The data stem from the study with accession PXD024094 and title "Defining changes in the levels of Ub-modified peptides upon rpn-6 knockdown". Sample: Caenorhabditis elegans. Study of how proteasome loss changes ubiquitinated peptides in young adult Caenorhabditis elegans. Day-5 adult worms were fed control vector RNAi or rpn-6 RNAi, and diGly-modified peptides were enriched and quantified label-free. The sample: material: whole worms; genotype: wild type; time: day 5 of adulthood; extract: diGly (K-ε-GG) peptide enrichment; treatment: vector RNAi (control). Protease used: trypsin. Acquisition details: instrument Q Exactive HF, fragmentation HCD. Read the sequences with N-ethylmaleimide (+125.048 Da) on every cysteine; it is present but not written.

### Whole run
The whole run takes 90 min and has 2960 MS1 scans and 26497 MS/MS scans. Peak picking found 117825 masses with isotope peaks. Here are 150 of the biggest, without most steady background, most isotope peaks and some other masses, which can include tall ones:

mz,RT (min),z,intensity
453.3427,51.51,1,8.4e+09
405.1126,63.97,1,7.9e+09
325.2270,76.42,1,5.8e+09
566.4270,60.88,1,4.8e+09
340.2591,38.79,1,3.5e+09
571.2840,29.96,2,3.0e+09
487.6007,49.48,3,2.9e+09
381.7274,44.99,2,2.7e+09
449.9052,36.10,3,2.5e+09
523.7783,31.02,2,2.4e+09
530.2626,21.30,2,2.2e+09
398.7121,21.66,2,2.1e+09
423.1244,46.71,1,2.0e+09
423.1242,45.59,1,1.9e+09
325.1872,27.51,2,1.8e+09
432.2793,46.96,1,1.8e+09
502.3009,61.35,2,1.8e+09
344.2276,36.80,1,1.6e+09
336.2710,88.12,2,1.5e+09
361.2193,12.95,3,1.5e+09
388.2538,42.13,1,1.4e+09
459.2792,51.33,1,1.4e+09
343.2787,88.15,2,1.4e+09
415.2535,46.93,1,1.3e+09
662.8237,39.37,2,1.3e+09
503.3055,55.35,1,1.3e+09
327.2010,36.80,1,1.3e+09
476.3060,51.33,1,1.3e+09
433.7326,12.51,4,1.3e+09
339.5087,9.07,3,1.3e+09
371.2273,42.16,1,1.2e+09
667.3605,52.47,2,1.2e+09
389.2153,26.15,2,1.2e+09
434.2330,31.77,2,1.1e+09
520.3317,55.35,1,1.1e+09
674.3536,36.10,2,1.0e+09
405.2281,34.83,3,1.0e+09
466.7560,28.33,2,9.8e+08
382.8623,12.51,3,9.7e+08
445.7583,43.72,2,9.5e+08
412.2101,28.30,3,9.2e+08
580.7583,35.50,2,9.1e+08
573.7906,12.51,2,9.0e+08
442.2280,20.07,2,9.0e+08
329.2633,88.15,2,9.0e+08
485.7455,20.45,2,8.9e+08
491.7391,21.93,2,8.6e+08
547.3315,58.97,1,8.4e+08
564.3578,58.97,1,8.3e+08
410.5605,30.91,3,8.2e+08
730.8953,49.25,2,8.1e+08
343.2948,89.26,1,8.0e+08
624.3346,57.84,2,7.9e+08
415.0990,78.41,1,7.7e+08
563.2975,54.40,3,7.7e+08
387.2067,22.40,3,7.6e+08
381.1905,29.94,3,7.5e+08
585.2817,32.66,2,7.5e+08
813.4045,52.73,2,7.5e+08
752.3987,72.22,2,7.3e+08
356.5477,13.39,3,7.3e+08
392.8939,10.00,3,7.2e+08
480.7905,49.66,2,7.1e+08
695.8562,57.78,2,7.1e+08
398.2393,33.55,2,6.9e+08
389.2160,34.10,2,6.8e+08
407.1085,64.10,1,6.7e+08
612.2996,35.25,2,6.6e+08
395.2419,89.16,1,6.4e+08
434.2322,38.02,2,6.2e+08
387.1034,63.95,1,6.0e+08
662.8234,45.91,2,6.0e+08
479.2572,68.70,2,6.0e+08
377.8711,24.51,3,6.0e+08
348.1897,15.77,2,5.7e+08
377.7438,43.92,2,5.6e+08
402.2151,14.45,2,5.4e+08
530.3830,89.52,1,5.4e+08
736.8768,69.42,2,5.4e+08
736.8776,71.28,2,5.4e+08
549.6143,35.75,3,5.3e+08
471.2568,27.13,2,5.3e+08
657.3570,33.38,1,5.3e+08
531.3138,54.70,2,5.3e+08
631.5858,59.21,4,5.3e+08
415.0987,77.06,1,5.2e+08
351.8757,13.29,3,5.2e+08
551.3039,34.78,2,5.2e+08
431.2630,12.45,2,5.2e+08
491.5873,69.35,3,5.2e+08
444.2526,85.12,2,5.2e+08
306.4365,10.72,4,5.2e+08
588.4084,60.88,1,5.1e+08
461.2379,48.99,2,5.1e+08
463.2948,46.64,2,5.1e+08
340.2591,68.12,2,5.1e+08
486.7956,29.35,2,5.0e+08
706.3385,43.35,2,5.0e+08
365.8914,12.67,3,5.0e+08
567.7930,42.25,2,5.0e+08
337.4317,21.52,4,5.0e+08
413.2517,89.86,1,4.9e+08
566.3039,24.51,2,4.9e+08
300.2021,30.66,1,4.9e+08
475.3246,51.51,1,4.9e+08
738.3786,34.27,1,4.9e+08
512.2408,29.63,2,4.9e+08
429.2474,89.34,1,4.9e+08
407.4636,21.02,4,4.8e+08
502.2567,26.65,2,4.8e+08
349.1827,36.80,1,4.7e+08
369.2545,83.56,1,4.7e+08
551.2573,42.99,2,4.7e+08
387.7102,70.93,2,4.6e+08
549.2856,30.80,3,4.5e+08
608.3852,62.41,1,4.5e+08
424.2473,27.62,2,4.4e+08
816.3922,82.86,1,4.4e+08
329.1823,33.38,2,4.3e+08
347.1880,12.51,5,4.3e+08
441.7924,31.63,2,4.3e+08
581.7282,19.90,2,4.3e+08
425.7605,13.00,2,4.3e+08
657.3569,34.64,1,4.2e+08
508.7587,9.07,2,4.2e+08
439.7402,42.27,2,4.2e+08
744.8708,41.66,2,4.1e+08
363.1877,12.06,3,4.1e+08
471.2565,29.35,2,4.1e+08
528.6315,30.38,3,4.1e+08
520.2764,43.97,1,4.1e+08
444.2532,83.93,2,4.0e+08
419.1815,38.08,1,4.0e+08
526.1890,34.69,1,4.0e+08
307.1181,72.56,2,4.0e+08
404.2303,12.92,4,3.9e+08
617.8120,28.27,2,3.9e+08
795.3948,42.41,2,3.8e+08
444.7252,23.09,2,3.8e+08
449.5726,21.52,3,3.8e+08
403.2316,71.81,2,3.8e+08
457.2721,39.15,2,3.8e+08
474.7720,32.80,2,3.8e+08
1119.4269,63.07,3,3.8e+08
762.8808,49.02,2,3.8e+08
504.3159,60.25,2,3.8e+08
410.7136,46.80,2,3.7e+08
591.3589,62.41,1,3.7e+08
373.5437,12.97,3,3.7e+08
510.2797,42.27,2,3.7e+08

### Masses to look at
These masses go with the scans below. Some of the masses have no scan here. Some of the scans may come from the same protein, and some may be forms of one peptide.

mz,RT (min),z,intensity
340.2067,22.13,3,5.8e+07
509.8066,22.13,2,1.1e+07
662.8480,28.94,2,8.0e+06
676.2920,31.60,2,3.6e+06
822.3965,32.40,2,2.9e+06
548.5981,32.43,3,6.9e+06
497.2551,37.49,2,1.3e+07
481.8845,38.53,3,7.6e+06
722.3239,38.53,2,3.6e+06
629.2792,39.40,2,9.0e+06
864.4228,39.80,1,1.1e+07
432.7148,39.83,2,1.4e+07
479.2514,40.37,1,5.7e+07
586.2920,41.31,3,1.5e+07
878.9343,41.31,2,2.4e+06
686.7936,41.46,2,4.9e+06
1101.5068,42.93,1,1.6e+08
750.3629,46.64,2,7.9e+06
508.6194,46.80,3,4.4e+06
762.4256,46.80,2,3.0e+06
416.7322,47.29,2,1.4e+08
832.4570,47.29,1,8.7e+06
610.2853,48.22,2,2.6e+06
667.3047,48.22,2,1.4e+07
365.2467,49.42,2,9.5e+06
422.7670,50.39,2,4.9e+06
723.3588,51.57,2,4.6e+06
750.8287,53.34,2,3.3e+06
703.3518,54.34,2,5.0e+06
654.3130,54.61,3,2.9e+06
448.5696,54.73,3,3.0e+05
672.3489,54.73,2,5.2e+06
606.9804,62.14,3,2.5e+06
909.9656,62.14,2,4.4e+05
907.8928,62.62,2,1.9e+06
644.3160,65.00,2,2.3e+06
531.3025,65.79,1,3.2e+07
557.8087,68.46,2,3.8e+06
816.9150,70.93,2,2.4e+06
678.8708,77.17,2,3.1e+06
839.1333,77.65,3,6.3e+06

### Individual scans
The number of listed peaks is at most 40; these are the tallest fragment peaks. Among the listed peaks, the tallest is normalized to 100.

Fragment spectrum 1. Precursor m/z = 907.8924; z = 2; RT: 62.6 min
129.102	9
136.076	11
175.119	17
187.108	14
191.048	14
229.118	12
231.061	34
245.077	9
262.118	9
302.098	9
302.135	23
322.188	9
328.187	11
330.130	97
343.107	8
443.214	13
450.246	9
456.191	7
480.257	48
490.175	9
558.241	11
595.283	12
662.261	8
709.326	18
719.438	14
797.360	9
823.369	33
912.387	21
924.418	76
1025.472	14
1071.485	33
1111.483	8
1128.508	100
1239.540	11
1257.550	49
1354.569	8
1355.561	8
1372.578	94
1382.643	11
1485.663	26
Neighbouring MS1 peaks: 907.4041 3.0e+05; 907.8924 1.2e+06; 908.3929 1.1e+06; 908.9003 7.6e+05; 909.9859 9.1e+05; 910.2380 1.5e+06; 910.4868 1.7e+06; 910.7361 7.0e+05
Peak identities:
175.119,y1+
229.118,int. LD
231.061,b2+
245.077,int. DE
302.098,int. DEG
302.135,a3+
322.188,y2+
328.187,int. DVL
330.130,b3+
443.214,b4+
480.257,y4+
558.241,b5+
595.283,y5+
709.326,y6+
823.369,y7+
924.418,y8+
1071.485,y9+
1111.483,y10-NH3+
1128.508,y10+
1239.540,y11-H2O+
1257.550,y11+
1354.569,y12-H2O+
1355.561,y12-NH3+
1372.578,y12+
1485.663,y13+
Best match: DDVLDEGFTNNDGTFR
ID confidence: 99%
From: Transthyretin-like family protein (ttr-51, O62289)

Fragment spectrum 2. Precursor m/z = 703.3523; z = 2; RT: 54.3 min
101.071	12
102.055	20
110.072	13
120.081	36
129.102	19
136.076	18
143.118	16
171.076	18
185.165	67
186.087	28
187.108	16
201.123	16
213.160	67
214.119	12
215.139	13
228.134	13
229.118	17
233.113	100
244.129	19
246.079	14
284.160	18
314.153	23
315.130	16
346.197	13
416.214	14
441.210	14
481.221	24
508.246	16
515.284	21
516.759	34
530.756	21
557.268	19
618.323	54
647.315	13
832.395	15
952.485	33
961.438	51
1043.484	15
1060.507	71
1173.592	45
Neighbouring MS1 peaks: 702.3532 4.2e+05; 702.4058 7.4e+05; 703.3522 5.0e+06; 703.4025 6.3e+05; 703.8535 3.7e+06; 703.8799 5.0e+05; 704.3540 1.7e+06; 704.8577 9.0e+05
Peak identities:
101.071,immonium Q
102.055,immonium E
120.081,immonium F
185.165,int. VL-CO
186.087,b2+
201.123,int. EV-CO
213.160,int. VL
229.118,int. EV
233.113,y2+
315.130,b3+
346.197,y3+
481.221,b7++
530.756,b8++
557.268,b4+
647.315,int. EK[GG]FQ
832.395,b6+
961.438,b7+
1043.484,b8-NH3+
1060.507,b8+
1173.592,b9+
Best match: ANEK[GG]FQEVLVD
ID confidence: 99%
From: Protein LSM14 homolog car-1 (car-1, Q9XW17)

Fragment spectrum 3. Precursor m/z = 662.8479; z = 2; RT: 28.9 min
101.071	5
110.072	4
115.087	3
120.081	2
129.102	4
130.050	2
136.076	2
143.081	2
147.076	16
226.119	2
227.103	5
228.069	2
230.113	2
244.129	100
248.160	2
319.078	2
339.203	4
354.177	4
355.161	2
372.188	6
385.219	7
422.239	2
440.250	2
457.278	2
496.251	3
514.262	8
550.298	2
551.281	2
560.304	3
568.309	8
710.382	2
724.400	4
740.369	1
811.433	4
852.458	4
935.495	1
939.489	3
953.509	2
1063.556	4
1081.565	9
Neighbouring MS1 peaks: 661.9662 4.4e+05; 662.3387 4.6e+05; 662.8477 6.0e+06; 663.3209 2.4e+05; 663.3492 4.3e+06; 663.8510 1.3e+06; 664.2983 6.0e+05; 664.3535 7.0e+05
Peak identities:
101.071,immonium Q
115.087,a2+
130.050,y1-NH3+
143.081,b2+
147.076,y1+
226.119,y2-H2O+
227.103,y2-NH3+
230.113,int. QT
244.129,y2+
339.203,int. PLQ
354.177,y3-H2O+
355.161,y3-NH3+
372.188,y3+
385.219,b3+
440.250,int. PLQT
496.251,b4-H2O+
514.262,b4+
568.309,int. PLQTQ
724.400,b6+
811.433,y7+
852.458,b7+
935.495,b8-H2O+
953.509,b8+
1063.556,b9-H2O+
1081.565,b9+
Best match: AAK[GG]EPLQTQPQ
ID confidence: 99%
From: Aminopeptidase-like protein AC3.5 (AC3.5, Q17405)

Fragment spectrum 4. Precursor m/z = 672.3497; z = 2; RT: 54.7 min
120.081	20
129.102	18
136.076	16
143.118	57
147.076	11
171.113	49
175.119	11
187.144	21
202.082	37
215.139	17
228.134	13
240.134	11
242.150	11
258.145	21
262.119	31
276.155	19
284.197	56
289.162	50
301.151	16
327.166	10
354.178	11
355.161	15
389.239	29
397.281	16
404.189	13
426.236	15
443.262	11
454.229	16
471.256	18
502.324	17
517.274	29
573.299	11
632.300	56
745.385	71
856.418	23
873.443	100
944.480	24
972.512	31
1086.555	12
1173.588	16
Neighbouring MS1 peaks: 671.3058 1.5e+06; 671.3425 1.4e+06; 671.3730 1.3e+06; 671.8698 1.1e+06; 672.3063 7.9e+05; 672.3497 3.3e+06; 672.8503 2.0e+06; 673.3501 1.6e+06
Peak identities:
143.118,a2+
171.113,b2+
175.119,y1+
202.082,int. SN
228.134,int. VQ
240.134,b3-H2O+
242.150,int. QI
258.145,b3+
289.162,y2+
301.151,int. SNV
354.178,b4-H2O+
355.161,b4-NH3+
404.189,y3+
443.262,a5+
454.229,b5-NH3+
471.256,b5+
517.274,y4+
632.300,y5+
745.385,y6+
856.418,y7-NH3+
873.443,y7+
972.512,y8+
1086.555,y9+
1173.588,y10+
Best match: GLSNVQIDLDNR
ID confidence: 99%
From: Dihydrolipoyl dehydrogenase, mitochondrial (dld-1, O17953)

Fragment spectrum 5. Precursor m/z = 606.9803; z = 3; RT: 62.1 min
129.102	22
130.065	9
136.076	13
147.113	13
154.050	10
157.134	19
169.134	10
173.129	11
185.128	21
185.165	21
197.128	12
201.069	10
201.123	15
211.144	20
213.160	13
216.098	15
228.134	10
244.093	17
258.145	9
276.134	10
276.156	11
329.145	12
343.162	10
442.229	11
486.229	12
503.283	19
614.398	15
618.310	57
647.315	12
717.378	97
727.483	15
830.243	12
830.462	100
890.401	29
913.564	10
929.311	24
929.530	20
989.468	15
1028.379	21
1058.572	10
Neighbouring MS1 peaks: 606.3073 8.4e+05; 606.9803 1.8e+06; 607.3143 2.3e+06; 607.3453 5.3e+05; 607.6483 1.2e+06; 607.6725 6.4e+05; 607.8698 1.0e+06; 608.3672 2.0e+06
Peak identities:
129.102,y1-H2O+
147.113,y1+
185.165,int. VL-CO
213.160,int. VL
216.098,a2+
228.134,int. NL
244.093,b2+
258.145,y2-H2O+
276.134,int. FQ
276.156,y2+
329.145,int. VDN
343.162,int. DNL
442.229,int. LVDN
486.229,b3+
503.283,y4+
618.310,y5+
647.315,int. EK[GG]FQ
717.378,y6+
830.462,y7+
890.401,b6+
929.530,y8+
989.468,b7+
1058.572,y9+
Best match: NEK[GG]FQEVLVDNLEK
ID confidence: 99%
From: Protein LSM14 homolog car-1 (car-1, Q9XW17)

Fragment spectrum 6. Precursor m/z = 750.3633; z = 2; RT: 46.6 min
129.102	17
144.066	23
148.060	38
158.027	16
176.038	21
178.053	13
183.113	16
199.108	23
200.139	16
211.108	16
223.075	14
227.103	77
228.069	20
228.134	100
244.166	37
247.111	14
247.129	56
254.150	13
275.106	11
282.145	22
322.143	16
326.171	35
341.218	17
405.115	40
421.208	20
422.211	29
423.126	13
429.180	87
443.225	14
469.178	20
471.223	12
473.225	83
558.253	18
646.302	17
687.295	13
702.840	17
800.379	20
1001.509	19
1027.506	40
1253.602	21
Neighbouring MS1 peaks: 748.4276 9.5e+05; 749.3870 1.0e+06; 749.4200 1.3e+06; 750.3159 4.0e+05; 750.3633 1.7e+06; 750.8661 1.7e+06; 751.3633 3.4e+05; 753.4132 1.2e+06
Peak identities:
148.060,y1+
200.139,a2+
211.108,b2-NH3+
228.134,b2+
247.129,y2+
326.171,int. PEV
341.218,b3+
443.225,int. K[GG]AE
473.225,y4+
558.253,int. EDK[GG]A
1027.506,b8+
1253.602,b10+
Best match: LNIEDK[GG]AEPEVE
ID confidence: 75%
From: Protein LSM14 homolog car-1 (car-1, Q9XW17), if the peptide is right

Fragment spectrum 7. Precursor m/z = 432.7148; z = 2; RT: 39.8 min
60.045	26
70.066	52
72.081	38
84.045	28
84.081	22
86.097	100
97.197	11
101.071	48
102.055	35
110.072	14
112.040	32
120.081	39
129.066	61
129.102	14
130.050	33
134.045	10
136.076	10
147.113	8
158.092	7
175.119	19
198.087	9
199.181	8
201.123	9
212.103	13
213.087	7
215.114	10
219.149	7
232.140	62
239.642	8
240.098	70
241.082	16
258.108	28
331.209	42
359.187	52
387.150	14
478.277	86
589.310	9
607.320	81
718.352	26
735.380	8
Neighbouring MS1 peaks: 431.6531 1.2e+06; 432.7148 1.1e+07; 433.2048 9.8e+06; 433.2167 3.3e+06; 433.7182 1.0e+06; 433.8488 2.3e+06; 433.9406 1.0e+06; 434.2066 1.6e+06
Peak identities:
60.045,immonium S
72.081,immonium V
84.045,immonium E-H2O
101.071,immonium Q
102.055,a1+
120.081,immonium F
130.050,b1+
158.092,y1-NH3+
175.119,y1+
215.114,y2-NH3+
232.140,y2+
239.642,y4++
240.098,b2-H2O+
241.082,b2-NH3+
258.108,b2+
331.209,y3+
359.187,y6-H2O++
387.150,b3+
478.277,y4+
589.310,y5-H2O+
607.320,y5+
718.352,y6-NH3+
735.380,y6+
Best match: [Acetyl]-SQEFVGR
ID confidence: 95%
From: Fatty acid-binding protein homolog 6 (lbp-6, O01812)

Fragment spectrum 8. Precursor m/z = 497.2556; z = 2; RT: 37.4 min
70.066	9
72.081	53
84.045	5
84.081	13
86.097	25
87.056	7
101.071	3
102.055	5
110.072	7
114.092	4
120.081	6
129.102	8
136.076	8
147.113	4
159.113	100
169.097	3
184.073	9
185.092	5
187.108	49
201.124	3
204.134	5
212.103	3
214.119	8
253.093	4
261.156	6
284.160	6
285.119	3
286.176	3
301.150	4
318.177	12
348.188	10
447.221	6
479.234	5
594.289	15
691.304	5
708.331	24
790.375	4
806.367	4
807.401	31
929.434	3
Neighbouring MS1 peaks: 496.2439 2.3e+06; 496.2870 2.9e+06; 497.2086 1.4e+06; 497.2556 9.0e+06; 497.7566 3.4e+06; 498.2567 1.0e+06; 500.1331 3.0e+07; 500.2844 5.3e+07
Peak identities:
72.081,immonium V
84.045,immonium E-H2O
84.081,immonium K-NH3
87.056,immonium N
102.055,immonium E
120.081,immonium F
129.102,y1-H2O+
147.113,y1+
159.113,a2+
169.097,b2-H2O+
187.108,b2+
204.134,y2+
214.119,int. VN
286.176,b3+
301.150,y3-NH3+
318.177,y3+
447.221,y4+
594.289,y5+
691.304,y6-NH3+
708.331,y6+
790.375,b7+
807.401,y7+
Best match: SVVNFENGK
ID confidence: 99%
From: Fatty acid-binding protein homolog 6 (lbp-6, O01812)

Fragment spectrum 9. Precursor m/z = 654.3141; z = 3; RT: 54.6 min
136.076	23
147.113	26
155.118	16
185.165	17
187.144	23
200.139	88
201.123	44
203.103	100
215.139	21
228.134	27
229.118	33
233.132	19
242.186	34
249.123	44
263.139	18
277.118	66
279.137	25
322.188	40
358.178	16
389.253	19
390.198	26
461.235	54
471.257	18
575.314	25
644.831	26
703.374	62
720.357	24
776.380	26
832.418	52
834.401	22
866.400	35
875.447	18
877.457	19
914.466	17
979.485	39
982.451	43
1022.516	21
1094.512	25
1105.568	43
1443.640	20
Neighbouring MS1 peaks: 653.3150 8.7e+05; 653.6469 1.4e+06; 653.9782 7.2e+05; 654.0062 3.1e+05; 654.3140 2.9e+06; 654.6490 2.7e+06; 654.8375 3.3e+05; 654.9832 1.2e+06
Peak identities:
147.113,y1+
242.186,b2+
389.253,b3+
390.198,y3+
461.235,y4+
703.374,y5+
720.357,b6+
832.418,y6+
979.485,y7+
982.451,b8+
1094.512,y8+
1443.640,y11+
Best match: LKFESDFDFEK[GG]ANEK
ID confidence: 99%
From: Protein LSM14 homolog car-1 (car-1, Q9XW17)

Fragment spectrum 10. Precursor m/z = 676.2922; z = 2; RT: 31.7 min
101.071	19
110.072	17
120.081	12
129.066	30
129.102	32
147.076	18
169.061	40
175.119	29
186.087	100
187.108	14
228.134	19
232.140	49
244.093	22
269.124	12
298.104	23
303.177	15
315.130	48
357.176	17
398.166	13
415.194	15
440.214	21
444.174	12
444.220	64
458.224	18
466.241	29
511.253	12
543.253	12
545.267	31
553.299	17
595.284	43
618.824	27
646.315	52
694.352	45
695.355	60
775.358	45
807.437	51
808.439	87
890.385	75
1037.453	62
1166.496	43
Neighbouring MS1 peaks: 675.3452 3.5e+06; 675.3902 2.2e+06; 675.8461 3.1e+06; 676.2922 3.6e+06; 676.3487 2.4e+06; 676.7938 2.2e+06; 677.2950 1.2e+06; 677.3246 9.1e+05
Peak identities:
101.071,immonium Q
120.081,immonium F
169.061,b2-NH3+
175.119,y1+
186.087,b2+
232.140,y2+
298.104,b3-NH3+
315.130,b3+
444.220,y4+
545.267,y5+
646.315,y6+
775.358,y7+
890.385,y8+
1037.453,y9+
1166.496,y10+
Best match: GQEFDETTPDGR
ID confidence: 99%
From: Fatty acid-binding protein homolog 6 (lbp-6, O01812)

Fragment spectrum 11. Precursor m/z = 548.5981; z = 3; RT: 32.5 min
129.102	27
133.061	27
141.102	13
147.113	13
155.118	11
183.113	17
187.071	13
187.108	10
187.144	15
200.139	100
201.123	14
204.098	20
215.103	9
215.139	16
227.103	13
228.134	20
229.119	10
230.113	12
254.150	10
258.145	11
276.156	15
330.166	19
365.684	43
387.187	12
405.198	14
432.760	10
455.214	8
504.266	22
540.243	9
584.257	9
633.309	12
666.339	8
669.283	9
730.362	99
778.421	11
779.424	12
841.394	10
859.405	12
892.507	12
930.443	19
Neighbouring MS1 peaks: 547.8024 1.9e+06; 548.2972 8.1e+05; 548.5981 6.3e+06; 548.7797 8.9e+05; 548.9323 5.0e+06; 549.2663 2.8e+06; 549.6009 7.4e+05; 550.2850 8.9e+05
Peak identities:
129.102,y1-H2O+
147.113,y1+
200.139,a2+
201.123,int. EV-CO
227.103,int. EP
228.134,b2+
229.119,int. EV
258.145,y2-H2O+
276.156,y2+
365.684,y6++
387.187,y3-H2O+
405.198,y3+
455.214,int. EPEV
504.266,y4+
584.257,int. PEVEE
633.309,y5+
730.362,y6+
841.394,y7-H2O+
859.405,y7+
930.443,y8+
Best match: NIEDK[GG]AEPEVEEK
ID confidence: 99%
From: Protein LSM14 homolog car-1 (car-1, Q9XW17)

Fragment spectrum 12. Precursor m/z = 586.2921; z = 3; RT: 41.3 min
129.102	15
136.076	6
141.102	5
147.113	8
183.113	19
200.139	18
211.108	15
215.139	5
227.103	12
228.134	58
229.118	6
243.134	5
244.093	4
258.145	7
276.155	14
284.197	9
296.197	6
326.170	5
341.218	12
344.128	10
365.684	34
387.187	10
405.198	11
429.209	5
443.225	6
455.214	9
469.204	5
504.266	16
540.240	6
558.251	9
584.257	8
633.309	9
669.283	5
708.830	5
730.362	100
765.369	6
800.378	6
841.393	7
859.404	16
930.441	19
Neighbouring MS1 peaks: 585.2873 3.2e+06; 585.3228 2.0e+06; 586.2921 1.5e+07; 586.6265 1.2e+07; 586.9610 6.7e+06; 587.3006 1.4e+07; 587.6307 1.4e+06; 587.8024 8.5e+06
Against scan 11, the neutral mass is about 113.08 Da heavier. Shared peaks include scan 11's y2+, y3+, y4+, y5+, y6+, y6++, y7+ and y8+. Moved by the same mass: scan 11's b2+ to 341.218 (b3+ here).
Peak identities:
129.102,y1-H2O+
147.113,y1+
200.139,a2+
211.108,b2-NH3+
215.139,int. IE-CO
227.103,int. EP
228.134,b2+
229.118,int. EV
243.134,int. IE
258.145,y2-H2O+
276.155,y2+
326.170,int. PEV
341.218,b3+
365.684,y6++
387.187,y3-H2O+
405.198,y3+
429.209,int. DK[GG]A
443.225,int. K[GG]AE
455.214,int. EPEV
504.266,y4+
558.251,int. EDK[GG]A
584.257,int. PEVEE
633.309,y5+
708.830,y11++
730.362,y6+
765.369,y12++
841.393,y7-H2O+
859.404,y7+
930.441,y8+
Best match: LNIEDK[GG]AEPEVEEK
ID confidence: 99%
From: Protein LSM14 homolog car-1 (car-1, Q9XW17)

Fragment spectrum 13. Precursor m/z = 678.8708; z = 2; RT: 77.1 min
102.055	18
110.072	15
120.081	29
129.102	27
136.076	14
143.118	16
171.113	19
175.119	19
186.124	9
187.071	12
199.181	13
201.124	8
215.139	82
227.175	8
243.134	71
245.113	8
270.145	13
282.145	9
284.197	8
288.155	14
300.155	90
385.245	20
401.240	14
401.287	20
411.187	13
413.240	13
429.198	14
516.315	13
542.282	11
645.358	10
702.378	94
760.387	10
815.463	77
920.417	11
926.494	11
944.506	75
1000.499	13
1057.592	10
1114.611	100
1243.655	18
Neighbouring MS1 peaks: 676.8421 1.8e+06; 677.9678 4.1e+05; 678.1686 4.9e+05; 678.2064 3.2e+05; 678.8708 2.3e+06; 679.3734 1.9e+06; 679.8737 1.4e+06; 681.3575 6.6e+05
Peak identities:
102.055,immonium E
143.118,int. GL-CO
171.113,int. GL
175.119,y1+
187.071,int. EG
199.181,int. IL-CO
215.139,a2+
227.175,int. IL
243.134,b2+
282.145,b3-H2O+
300.155,b3+
385.245,a4+
401.287,y3+
413.240,b4+
429.198,int. EGLE
516.315,y4+
542.282,b5+
645.358,y5+
702.378,y6+
815.463,y7+
926.494,y8-H2O+
944.506,y8+
1057.592,y9+
1114.611,y10+
1243.655,y11+
Best match: IEGLELGEDILR
ID confidence: 99%
From: Calponin-like protein clik-2 (clik-2, Q09936)

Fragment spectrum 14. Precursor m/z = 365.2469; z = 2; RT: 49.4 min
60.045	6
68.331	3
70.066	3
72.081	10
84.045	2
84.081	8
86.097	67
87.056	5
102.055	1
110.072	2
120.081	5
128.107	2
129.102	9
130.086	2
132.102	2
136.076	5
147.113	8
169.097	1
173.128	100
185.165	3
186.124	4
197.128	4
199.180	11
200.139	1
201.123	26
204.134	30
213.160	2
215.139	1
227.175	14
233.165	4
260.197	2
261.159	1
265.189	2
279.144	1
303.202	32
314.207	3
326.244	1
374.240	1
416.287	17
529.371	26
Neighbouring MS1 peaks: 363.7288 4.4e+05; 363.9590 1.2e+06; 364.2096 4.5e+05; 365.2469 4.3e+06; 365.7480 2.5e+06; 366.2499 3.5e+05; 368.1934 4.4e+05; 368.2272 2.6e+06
Peak identities:
60.045,a1+
72.081,immonium V
84.081,immonium K-NH3
86.097,immonium L/I
129.102,y1-H2O+
130.086,y1-NH3+
147.113,y1+
173.128,a2+
185.165,int. IV-CO
186.124,y2-H2O+
199.180,int. LI-CO
201.123,b2+
204.134,y2+
213.160,int. IV
227.175,int. LI
265.189,y5++
303.202,y3+
314.207,b3+
326.244,int. IIV
416.287,y4+
529.371,y5+
Best match: SLIIVGK
ID confidence: 98%
From: Leucine aminopeptidase 1 (lap-1, P34629)

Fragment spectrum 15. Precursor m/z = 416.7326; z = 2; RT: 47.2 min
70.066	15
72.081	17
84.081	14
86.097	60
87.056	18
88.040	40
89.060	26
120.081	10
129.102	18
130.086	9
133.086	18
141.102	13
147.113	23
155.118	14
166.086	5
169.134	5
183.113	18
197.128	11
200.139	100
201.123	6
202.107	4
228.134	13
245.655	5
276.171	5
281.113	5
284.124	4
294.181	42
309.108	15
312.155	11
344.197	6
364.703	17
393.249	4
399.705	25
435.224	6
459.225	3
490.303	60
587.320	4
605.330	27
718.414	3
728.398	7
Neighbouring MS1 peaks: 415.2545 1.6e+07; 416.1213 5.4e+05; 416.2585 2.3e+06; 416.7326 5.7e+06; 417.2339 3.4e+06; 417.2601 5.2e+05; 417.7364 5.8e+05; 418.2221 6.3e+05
Peak identities:
70.066,immonium P
72.081,immonium V
84.081,immonium K-NH3
86.097,immonium L/I
87.056,a1+
88.040,immonium D
120.081,immonium F
129.102,y1-H2O+
130.086,y1-NH3+
147.113,y1+
169.134,int. PV-CO
197.128,int. PV
200.139,a2+
228.134,b2+
245.655,y4++
276.171,y2-H2O+
294.181,y2+
312.155,int. DPV
344.197,int. PVF
393.249,y3+
459.225,int. DPVF
490.303,y4+
587.320,y5-H2O+
605.330,y5+
718.414,y6+
Best match: NIDPVFK
ID confidence: 99%
From: Transthyretin-like family protein (ttr-51, O62289)

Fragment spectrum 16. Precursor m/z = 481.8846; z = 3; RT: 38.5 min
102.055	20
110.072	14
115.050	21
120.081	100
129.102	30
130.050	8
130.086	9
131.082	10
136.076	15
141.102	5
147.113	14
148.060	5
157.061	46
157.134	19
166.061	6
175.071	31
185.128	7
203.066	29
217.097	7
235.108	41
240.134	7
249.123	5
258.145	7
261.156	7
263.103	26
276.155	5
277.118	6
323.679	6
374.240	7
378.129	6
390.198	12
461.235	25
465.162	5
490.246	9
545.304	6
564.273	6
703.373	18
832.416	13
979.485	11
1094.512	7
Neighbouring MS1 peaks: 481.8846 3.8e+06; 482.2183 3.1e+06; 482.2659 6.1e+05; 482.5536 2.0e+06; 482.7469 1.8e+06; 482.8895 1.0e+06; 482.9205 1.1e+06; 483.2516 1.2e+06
Relative to scan 9, this peptide measures about 517.29 Da lighter. The peaks in common include that scan's y1+, y3+, y4+, y5+, y6+, y7+ and y8+. Shifted by that mass: that scan's b6+ to 203.066 (b2+ here), b8+ to 465.162 (b4+ here).
Peak identities:
102.055,immonium E
120.081,immonium F
129.102,y1-H2O+
130.086,y1-NH3+
147.113,y1+
175.071,a2+
203.066,b2+
235.108,int. DF-CO
249.123,int. FE-CO
258.145,y2-H2O+
263.103,int. DF
276.155,y2+
277.118,int. FE
378.129,int. DFD
390.198,y3+
461.235,y4+
465.162,b4+
490.246,y7++
703.373,y5+
832.416,y6+
979.485,y7+
1094.512,y8+
Best match: SDFDFEK[GG]ANEK
ID confidence: 99%
From: Protein LSM14 homolog car-1 (car-1, Q9XW17)

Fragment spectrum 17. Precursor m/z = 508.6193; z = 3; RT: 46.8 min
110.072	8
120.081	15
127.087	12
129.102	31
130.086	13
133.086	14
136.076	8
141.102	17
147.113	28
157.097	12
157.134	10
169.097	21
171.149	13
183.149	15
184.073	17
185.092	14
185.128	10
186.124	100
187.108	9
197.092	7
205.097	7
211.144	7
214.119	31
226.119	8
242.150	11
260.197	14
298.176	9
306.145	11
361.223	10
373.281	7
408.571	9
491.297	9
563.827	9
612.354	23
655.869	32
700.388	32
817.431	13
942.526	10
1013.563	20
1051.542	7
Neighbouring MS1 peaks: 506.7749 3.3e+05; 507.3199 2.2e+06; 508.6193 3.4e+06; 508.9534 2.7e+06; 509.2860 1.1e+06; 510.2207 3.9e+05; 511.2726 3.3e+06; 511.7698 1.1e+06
Peak identities:
129.102,y1-H2O+
130.086,y1-NH3+
147.113,y1+
157.097,int. SP-CO
157.134,int. IA-CO
169.097,int. VS-H2O
183.149,int. PI-CO
185.092,int. SP
185.128,int. IA
186.124,a2+
187.108,int. VS
197.092,b2-NH3+
211.144,int. PI
214.119,b2+
260.197,y2+
298.176,int. SPI
373.281,y3+
408.571,y11+++
563.827,y10++
612.354,y11++
655.869,y12++
700.388,y6+
942.526,y8+
1013.563,y9+
Best match: NVSPIANKPDDIIK
ID confidence: 99%
From: Leucine aminopeptidase 1 (lap-1, P34629)

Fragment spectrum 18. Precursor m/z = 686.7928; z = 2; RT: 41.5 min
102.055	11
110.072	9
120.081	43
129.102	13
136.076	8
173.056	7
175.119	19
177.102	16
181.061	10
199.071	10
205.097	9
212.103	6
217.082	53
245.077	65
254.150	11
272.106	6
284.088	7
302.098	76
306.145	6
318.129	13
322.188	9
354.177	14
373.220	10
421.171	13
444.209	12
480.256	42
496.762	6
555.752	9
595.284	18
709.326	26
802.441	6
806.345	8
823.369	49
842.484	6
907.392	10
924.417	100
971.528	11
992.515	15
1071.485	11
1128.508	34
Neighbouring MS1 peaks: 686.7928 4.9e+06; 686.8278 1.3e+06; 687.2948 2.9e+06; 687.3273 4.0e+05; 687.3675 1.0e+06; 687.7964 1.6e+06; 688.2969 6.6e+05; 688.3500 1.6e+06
Compared with scan 1, this peptide measures about 442.20 Da lighter. The peaks in common include that scan's y2+, y4+, y5+, y6+, y7+, y8+, y9+ and y10+.
Peak identities:
102.055,immonium E
120.081,immonium F
173.056,int. DG
175.119,y1+
177.102,int. GF-CO
205.097,int. GF
217.082,a2+
245.077,b2+
284.088,b3-H2O+
302.098,b3+
306.145,int. GFT
322.188,y2+
421.171,int. DGTF
480.256,y4+
555.752,y10-H2O++
595.284,y5+
709.326,y6+
806.345,y7-NH3+
823.369,y7+
907.392,y8-NH3+
924.417,y8+
1071.485,y9+
1128.508,y10+
Best match: DEGFTNNDGTFR
ID confidence: 99%
From: Transthyretin-like family protein (ttr-51, O62289)

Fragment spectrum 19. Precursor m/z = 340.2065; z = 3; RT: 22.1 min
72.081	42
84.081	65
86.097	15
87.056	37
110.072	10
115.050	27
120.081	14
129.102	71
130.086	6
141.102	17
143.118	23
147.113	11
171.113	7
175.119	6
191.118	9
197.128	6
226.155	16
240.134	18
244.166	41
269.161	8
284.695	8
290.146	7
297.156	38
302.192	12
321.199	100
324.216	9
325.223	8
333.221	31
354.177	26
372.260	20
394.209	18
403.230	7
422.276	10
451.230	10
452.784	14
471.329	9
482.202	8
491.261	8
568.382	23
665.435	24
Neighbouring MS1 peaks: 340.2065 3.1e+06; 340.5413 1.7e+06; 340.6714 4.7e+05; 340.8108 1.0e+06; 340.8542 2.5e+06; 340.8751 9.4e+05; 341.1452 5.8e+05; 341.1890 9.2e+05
Peak identities:
72.081,immonium V
84.081,immonium K-NH3
129.102,y1-H2O+
130.086,y1-NH3+
147.113,y1+
226.155,y2-H2O+
244.166,y2+
284.695,y5++
325.223,int. PVK
333.221,y6++
354.177,b2+
372.260,y3+
422.276,int. PPVK
451.230,b3+
471.329,y4+
568.382,y5+
665.435,y6+
Best match: [Gln->pyro-Glu]-QK[GG]PPVKPK
ID confidence: 99%
From: Aminopeptidase-like protein AC3.5 (AC3.5, Q17405)

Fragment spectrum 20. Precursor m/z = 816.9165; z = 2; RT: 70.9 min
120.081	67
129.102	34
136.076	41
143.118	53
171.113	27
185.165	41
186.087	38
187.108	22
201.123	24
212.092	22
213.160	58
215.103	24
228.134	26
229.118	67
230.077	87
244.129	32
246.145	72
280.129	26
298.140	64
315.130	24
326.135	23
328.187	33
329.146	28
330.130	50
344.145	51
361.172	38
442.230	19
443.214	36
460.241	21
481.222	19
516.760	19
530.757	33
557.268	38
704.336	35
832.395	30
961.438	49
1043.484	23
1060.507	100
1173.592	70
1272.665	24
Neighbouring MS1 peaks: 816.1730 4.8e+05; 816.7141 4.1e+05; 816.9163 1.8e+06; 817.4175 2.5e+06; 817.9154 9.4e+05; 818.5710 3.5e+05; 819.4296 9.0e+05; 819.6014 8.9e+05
Compared with scan 2, the neutral mass is about 227.13 Da heavier. Shared peaks include scan 2's b3+, b4+, b6+, b7+, b7++, b8+, b8++ and b9+. Shifted by that mass: that scan's y2+ to 460.241 (y4+ here).
Peak identities:
120.081,immonium F
185.165,int. VL-CO
186.087,b2+
187.108,int. VD-CO
213.160,int. VL
215.103,int. VD
228.134,y2-H2O+
229.118,y2-NH3+
230.077,int. DN
246.145,y2+
315.130,b3+
328.187,int. LVD
329.146,int. VDN
344.145,y3-NH3+
361.172,y3+
442.230,y4-H2O+
443.214,y4-NH3+
460.241,y4+
481.222,b7++
530.757,b8++
557.268,b4+
704.336,b5+
832.395,b6+
961.438,b7+
1043.484,b8-NH3+
1060.507,b8+
1173.592,b9+
1272.665,b10+
Best match: ANEK[GG]FQEVLVDNL
ID confidence: 99%
From: Protein LSM14 homolog car-1 (car-1, Q9XW17)

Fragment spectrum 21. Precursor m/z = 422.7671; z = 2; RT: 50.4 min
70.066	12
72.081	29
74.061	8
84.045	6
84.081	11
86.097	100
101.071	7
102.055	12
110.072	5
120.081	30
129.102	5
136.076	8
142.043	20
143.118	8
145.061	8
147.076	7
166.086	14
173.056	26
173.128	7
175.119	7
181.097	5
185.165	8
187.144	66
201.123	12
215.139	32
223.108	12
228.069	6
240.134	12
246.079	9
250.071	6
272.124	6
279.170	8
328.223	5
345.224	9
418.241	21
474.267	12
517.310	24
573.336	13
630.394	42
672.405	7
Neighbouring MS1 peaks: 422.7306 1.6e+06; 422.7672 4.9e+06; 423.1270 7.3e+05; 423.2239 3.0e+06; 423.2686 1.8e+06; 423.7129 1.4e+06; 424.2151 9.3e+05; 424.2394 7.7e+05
Peak identities:
72.081,immonium V
74.061,a1+
86.097,immonium L/I
175.119,y1+
187.144,a2+
215.139,b2+
328.223,b3+
418.241,y4+
517.310,y5+
630.394,y6+
Best match: TLLVSVGR
ID confidence: 95%
From: Dihydrolipoyl dehydrogenase, mitochondrial (dld-1, O17953)

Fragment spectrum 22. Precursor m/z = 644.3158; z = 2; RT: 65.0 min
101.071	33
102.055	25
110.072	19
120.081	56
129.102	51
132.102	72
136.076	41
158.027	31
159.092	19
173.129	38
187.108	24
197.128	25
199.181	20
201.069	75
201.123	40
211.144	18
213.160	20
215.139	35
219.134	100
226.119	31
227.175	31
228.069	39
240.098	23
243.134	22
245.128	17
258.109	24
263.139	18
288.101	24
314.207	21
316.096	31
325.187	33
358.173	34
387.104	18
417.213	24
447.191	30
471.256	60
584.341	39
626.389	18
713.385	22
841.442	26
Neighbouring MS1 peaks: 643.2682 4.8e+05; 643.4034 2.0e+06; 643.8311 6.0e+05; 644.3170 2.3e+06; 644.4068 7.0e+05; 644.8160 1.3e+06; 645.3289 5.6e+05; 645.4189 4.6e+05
Peak identities:
101.071,immonium Q
102.055,immonium E
132.102,y1+
201.123,y2-H2O+
219.134,y2+
358.173,b2+
447.191,y3+
471.256,b3+
584.341,b4+
713.385,b5+
841.442,b6+
Best match: DK[GG]LIEQCSL
ID confidence: 99%
From: ELKS/RAB6-interacting/CAST family member 2 (CELE_F20C5.6, G5EFF2)

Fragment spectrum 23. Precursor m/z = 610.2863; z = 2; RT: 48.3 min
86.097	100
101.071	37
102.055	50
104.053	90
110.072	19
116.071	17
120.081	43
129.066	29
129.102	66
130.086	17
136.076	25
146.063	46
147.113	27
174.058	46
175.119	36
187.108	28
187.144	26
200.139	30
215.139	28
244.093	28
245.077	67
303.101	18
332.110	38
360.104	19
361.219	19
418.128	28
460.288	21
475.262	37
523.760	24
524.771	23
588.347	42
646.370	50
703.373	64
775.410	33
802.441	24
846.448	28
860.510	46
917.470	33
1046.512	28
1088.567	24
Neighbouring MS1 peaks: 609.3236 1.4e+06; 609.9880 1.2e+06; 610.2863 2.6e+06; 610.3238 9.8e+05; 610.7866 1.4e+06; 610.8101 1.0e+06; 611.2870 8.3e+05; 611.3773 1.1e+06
Peak identities:
86.097,immonium L/I
102.055,immonium E
104.053,immonium M
146.063,a1+
174.058,b1+
175.119,y1+
245.077,int. ED
303.101,b2+
418.128,b3+
475.262,y4+
523.760,y9++
588.347,y5+
703.373,y6+
802.441,y7+
917.470,y8+
1046.512,y9+
Best match: [Acetyl]-MEDVDLGKDR
ID confidence: 99%
From: Aminopeptidase-like protein AC3.5 (AC3.5, Q17405)

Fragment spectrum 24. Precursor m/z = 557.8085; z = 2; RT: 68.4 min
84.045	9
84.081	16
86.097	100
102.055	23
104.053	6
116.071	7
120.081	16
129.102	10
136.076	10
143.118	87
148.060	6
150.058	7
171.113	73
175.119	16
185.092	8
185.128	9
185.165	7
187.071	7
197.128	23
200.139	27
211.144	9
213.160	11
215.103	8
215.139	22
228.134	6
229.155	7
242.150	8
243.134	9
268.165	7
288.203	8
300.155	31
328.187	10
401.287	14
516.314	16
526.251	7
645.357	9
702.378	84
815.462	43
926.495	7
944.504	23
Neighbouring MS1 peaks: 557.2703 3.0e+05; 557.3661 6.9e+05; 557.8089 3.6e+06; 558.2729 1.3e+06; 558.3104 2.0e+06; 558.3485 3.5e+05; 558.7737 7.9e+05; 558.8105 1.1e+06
Against scan 13, the neutral mass is about 242.12 Da lighter. The peaks in common include that scan's y1+, y3+, y4+, y5+, y6+, y7+ and y8+. Moved by the same mass: that scan's b4+ to 171.113 (b2+ here), b5+ to 300.155 (b3+ here).
Peak identities:
84.045,immonium E-H2O
86.097,immonium L/I
102.055,immonium E
143.118,a2+
171.113,b2+
175.119,y1+
187.071,int. GE
215.139,int. LE-CO
243.134,int. LE
288.203,y2+
300.155,b3+
401.287,y3+
516.314,y4+
645.357,y5+
702.378,y6+
815.462,y7+
926.495,y8-H2O+
944.504,y8+
Best match: GLELGEDILR
ID confidence: 99%
From: Calponin-like protein clik-2 (clik-2, Q09936)

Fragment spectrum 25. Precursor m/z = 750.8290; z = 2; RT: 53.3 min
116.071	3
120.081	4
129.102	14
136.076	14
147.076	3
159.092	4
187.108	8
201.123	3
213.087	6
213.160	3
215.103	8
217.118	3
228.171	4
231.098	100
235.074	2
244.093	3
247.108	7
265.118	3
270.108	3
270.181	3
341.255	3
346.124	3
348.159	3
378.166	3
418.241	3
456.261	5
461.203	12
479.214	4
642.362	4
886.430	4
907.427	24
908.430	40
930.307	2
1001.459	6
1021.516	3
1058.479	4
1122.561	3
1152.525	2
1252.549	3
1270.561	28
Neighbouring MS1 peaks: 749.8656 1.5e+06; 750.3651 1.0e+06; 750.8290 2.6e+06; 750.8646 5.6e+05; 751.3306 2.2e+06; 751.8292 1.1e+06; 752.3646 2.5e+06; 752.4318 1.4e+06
Peak identities:
159.092,immonium W
213.087,y2-H2O+
228.171,b2+
231.098,y2+
270.108,int. DGP
341.255,b3+
346.124,y3+
642.362,b5+
886.430,b7+
1001.459,b8+
1058.479,b9+
1252.549,b11-H2O+
1270.561,b11+
Best match: VKLWDEDDGPDPD
ID confidence: 99%
From: Transthyretin-like family protein (ttr-51, O62289)

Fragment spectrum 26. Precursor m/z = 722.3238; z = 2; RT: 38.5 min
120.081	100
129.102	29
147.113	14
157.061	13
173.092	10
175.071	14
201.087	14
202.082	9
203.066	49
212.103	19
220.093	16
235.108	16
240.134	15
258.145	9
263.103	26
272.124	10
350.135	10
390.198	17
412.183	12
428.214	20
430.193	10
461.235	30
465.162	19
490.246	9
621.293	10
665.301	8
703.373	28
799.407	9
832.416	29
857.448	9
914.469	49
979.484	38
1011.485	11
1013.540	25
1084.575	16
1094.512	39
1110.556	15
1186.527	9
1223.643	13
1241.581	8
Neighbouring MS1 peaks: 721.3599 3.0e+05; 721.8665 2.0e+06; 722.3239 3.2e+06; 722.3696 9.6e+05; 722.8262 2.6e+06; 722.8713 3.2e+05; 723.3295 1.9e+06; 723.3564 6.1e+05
The same neutral mass as scan 16, at another charge and at about the same time. Recurring here: scan 16's y1+, y3+, y4+, y5+, y6+, y7+, y7++ and y8+.
Peak identities:
120.081,immonium F
129.102,y1-H2O+
147.113,y1+
175.071,a2+
203.066,b2+
235.108,int. DF-CO
258.145,y2-H2O+
263.103,int. DF
350.135,b3+
390.198,y3+
461.235,y4+
465.162,b4+
490.246,y7++
621.293,y9++
703.373,y5+
832.416,y6+
979.484,y7+
1094.512,y8+
1241.581,y9+
Best match: SDFDFEK[GG]ANEK
ID confidence: 99%
From: Protein LSM14 homolog car-1 (car-1, Q9XW17)

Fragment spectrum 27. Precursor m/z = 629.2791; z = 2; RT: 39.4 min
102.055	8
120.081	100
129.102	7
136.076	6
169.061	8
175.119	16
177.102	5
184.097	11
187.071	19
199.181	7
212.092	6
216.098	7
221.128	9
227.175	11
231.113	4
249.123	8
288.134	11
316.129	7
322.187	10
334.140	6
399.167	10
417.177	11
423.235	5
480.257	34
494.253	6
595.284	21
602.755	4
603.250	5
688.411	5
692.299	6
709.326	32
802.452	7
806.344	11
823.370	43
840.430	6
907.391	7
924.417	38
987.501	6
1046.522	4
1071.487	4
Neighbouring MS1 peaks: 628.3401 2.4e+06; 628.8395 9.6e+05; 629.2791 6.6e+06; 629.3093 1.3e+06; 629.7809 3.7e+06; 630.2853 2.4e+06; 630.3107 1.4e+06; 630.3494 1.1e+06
Relative to scan 18, the neutral mass is about 115.03 Da lighter. Recurring here: scan 18's y1+, y2+, y4+, y5+, y6+, y7+, y8+ and y9+. Shifted by that mass: that scan's b3+ to 187.071 (b2+ here).
Peak identities:
102.055,a1+
120.081,immonium F
169.061,b2-H2O+
175.119,y1+
187.071,b2+
216.098,int. TN
221.128,int. FT-CO
231.113,int. FT-H2O
249.123,int. FT
316.129,b3-H2O+
322.187,y2+
334.140,b3+
417.177,b4-H2O+
423.235,y3+
480.257,y4+
595.284,y5+
692.299,y6-NH3+
709.326,y6+
806.344,y7-NH3+
823.370,y7+
907.391,y8-NH3+
924.417,y8+
1071.487,y9+
Best match: EGFTNNDGTFR
ID confidence: 99%
From: Transthyretin-like family protein (ttr-51, O62289)

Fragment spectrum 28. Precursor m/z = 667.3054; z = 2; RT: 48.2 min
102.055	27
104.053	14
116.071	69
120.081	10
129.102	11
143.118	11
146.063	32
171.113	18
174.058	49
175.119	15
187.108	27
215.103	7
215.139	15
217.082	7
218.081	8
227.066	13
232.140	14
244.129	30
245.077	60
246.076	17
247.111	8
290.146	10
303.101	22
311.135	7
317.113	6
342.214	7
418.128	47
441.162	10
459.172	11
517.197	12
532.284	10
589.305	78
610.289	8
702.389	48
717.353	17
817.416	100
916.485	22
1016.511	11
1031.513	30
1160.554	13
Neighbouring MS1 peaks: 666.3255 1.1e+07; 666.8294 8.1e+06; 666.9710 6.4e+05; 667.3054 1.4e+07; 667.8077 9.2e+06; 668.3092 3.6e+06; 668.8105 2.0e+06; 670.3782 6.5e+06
Against scan 23, the neutral mass is about 114.04 Da heavier. Recurring here: that scan's b1+, b2+, b3+ and y1+. Moved by the same mass: that scan's y4+ to 589.305, y5+ to 702.389, y6+ to 817.416, y7+ to 916.485, y8+ to 1031.513.
Peak identities:
102.055,immonium E
104.053,immonium M
143.118,int. LG-CO
146.063,a1+
171.113,int. LG
174.058,b1+
175.119,y1+
187.108,int. DV-CO
215.103,int. DV
217.082,int. ED-CO
227.066,int. ED-H2O
245.077,int. ED
290.146,y2+
303.101,b2+
418.128,b3+
459.172,int. EDVD
517.197,b4+
532.284,y3+
589.305,y4+
702.389,y5+
817.416,y6+
916.485,y7+
1031.513,y8+
1160.554,y9+
Best match: [Acetyl]-MEDVDLGK[GG]DR
ID confidence: 99%
From: Aminopeptidase-like protein AC3.5 (AC3.5, Q17405)

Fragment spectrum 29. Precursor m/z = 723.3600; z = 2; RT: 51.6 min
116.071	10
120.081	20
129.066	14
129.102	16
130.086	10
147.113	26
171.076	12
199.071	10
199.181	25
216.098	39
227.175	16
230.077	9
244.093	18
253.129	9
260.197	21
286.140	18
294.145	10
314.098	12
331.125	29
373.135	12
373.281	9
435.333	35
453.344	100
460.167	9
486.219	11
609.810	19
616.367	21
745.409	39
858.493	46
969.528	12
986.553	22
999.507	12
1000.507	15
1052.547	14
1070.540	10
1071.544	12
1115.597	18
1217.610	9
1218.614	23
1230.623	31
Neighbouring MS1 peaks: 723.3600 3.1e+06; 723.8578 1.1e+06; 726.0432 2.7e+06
Peak identities:
129.102,y1-H2O+
130.086,y1-NH3+
147.113,y1+
199.071,b2-NH3+
199.181,int. II-CO
216.098,b2+
227.175,int. II
230.077,int. ND
244.093,int. EN
260.197,y2+
314.098,b3-NH3+
331.125,b3+
373.135,int. DEQ
373.281,y3+
460.167,b4+
486.219,int. DEQL
616.367,y5+
745.409,y6+
858.493,y7+
969.528,y8-NH3+
986.553,y8+
1115.597,y9+
1230.623,y10+
Best match: TNDEQLENEIIK
ID confidence: 99%
From: Leucine aminopeptidase 1 (lap-1, P34629)

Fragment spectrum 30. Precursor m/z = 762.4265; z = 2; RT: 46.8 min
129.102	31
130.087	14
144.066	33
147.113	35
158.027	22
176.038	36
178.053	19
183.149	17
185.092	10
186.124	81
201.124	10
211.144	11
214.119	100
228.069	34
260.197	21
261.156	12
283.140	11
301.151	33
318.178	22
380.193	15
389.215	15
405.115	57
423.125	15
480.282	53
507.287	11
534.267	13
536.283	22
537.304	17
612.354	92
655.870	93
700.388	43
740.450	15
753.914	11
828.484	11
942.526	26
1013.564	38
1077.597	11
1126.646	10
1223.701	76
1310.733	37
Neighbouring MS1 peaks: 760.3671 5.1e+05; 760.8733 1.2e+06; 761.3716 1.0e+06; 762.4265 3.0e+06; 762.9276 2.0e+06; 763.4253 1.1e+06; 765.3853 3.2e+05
The same neutral mass as scan 17, at another charge and at about the same time. Recurring here: scan 17's b2+, y1+, y2+, y6+, y8+, y9+, y11++ and y12++.
Peak identities:
129.102,y1-H2O+
130.087,y1-NH3+
147.113,y1+
183.149,int. PI-CO
185.092,int. SP
186.124,a2+
211.144,int. PI
214.119,b2+
260.197,y2+
283.140,b3-H2O+
301.151,b3+
380.193,b4-H2O+
507.287,y9++
612.354,y11++
655.870,y12++
700.388,y6+
753.914,parent-NH3++
828.484,y7+
942.526,y8+
1013.564,y9+
1126.646,y10+
1223.701,y11+
1310.733,y12+
Best match: NVSPIANKPDDIIK
ID confidence: 99%
From: Leucine aminopeptidase 1 (lap-1, P34629)

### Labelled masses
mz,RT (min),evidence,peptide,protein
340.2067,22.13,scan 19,[Gln->pyro-Glu]-QK[GG]PPVKPK,AC3.5
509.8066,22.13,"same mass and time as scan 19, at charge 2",[Gln->pyro-Glu]-QK[GG]PPVKPK,AC3.5
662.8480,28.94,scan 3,AAK[GG]EPLQTQPQ,AC3.5
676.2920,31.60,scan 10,GQEFDETTPDGR,lbp-6
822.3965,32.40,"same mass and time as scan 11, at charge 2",NIEDK[GG]AEPEVEEK,car-1
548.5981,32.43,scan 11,NIEDK[GG]AEPEVEEK,car-1
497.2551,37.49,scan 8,SVVNFENGK,lbp-6
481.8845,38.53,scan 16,SDFDFEK[GG]ANEK,car-1
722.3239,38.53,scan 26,SDFDFEK[GG]ANEK,car-1
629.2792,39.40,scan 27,EGFTNNDGTFR,ttr-51
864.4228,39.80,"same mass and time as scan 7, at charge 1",[Acetyl]-SQEFVGR,lbp-6
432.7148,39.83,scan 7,[Acetyl]-SQEFVGR,lbp-6
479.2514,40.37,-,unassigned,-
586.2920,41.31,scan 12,LNIEDK[GG]AEPEVEEK,car-1
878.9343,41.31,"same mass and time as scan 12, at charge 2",LNIEDK[GG]AEPEVEEK,car-1
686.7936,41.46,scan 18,DEGFTNNDGTFR,ttr-51
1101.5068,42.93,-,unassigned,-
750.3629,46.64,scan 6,LNIEDK[GG]AEPEVE (uncertain),"car-1, if the peptide is right"
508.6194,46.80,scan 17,NVSPIANKPDDIIK,lap-1
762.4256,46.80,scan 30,NVSPIANKPDDIIK,lap-1
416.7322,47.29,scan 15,NIDPVFK,ttr-51
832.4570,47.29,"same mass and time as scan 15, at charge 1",NIDPVFK,ttr-51
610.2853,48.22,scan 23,[Acetyl]-MEDVDLGKDR,AC3.5
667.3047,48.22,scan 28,[Acetyl]-MEDVDLGK[GG]DR,AC3.5
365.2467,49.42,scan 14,SLIIVGK,lap-1
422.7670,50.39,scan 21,TLLVSVGR,dld-1
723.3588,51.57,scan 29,TNDEQLENEIIK,lap-1
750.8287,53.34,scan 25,VKLWDEDDGPDPD,ttr-51
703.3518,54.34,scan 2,ANEK[GG]FQEVLVD,car-1
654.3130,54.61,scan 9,LKFESDFDFEK[GG]ANEK,car-1
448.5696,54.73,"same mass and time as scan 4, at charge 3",GLSNVQIDLDNR,dld-1
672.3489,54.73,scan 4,GLSNVQIDLDNR,dld-1
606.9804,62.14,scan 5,NEK[GG]FQEVLVDNLEK,car-1
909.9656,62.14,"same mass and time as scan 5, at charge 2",NEK[GG]FQEVLVDNLEK,car-1
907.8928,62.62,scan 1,DDVLDEGFTNNDGTFR,ttr-51
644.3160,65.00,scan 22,DK[GG]LIEQCSL,ELKS/RAB6-interacting/CAST family member 2 (G5EFF2)
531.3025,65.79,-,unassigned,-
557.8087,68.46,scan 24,GLELGEDILR,clik-2
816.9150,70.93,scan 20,ANEK[GG]FQEVLVDNL,car-1
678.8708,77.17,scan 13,IEGLELGEDILR,clik-2
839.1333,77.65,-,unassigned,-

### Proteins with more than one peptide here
- Scans 1, 15, 18, 25 and 27: 5 peptides of Transthyretin-like family protein (ttr-51, O62289). These scans cover residues 41-68 and 78-84 of its 138 residues.
- Scans 2, 5, 9, 11, 12, 16, 20 and 26: 7 peptides of Protein LSM14 homolog car-1 (car-1, Q9XW17). These scans cover residues 184-223 of its 340 residues. Scan 6 may belong here too.
- Scans 3, 19, 23 and 28: 3 peptides of Aminopeptidase-like protein AC3.5 (AC3.5, Q17405). These scans cover residues 1-10, 40-50 and 63-70 of its 1090 residues.
- Scans 4 and 21: 2 peptides of Dihydrolipoyl dehydrogenase, mitochondrial (dld-1, O17953). These scans cover residues 293-300 and 308-319 of its 495 residues.
- Scans 7, 8 and 10: 3 peptides of Fatty acid-binding protein homolog 6 (lbp-6, O01812). These scans cover residues 2-8, 68-79 and 83-91 of its 135 residues.
- Scans 13 and 24: 2 peptides of Calponin-like protein clik-2 (clik-2, Q09936). These scans cover residues 192-203 of its 397 residues.
- Scans 14, 17, 29 and 30: 3 peptides of Leucine aminopeptidase 1 (lap-1, P34629). These scans cover residues 19-25, 308-321 and 380-391 of its 491 residues.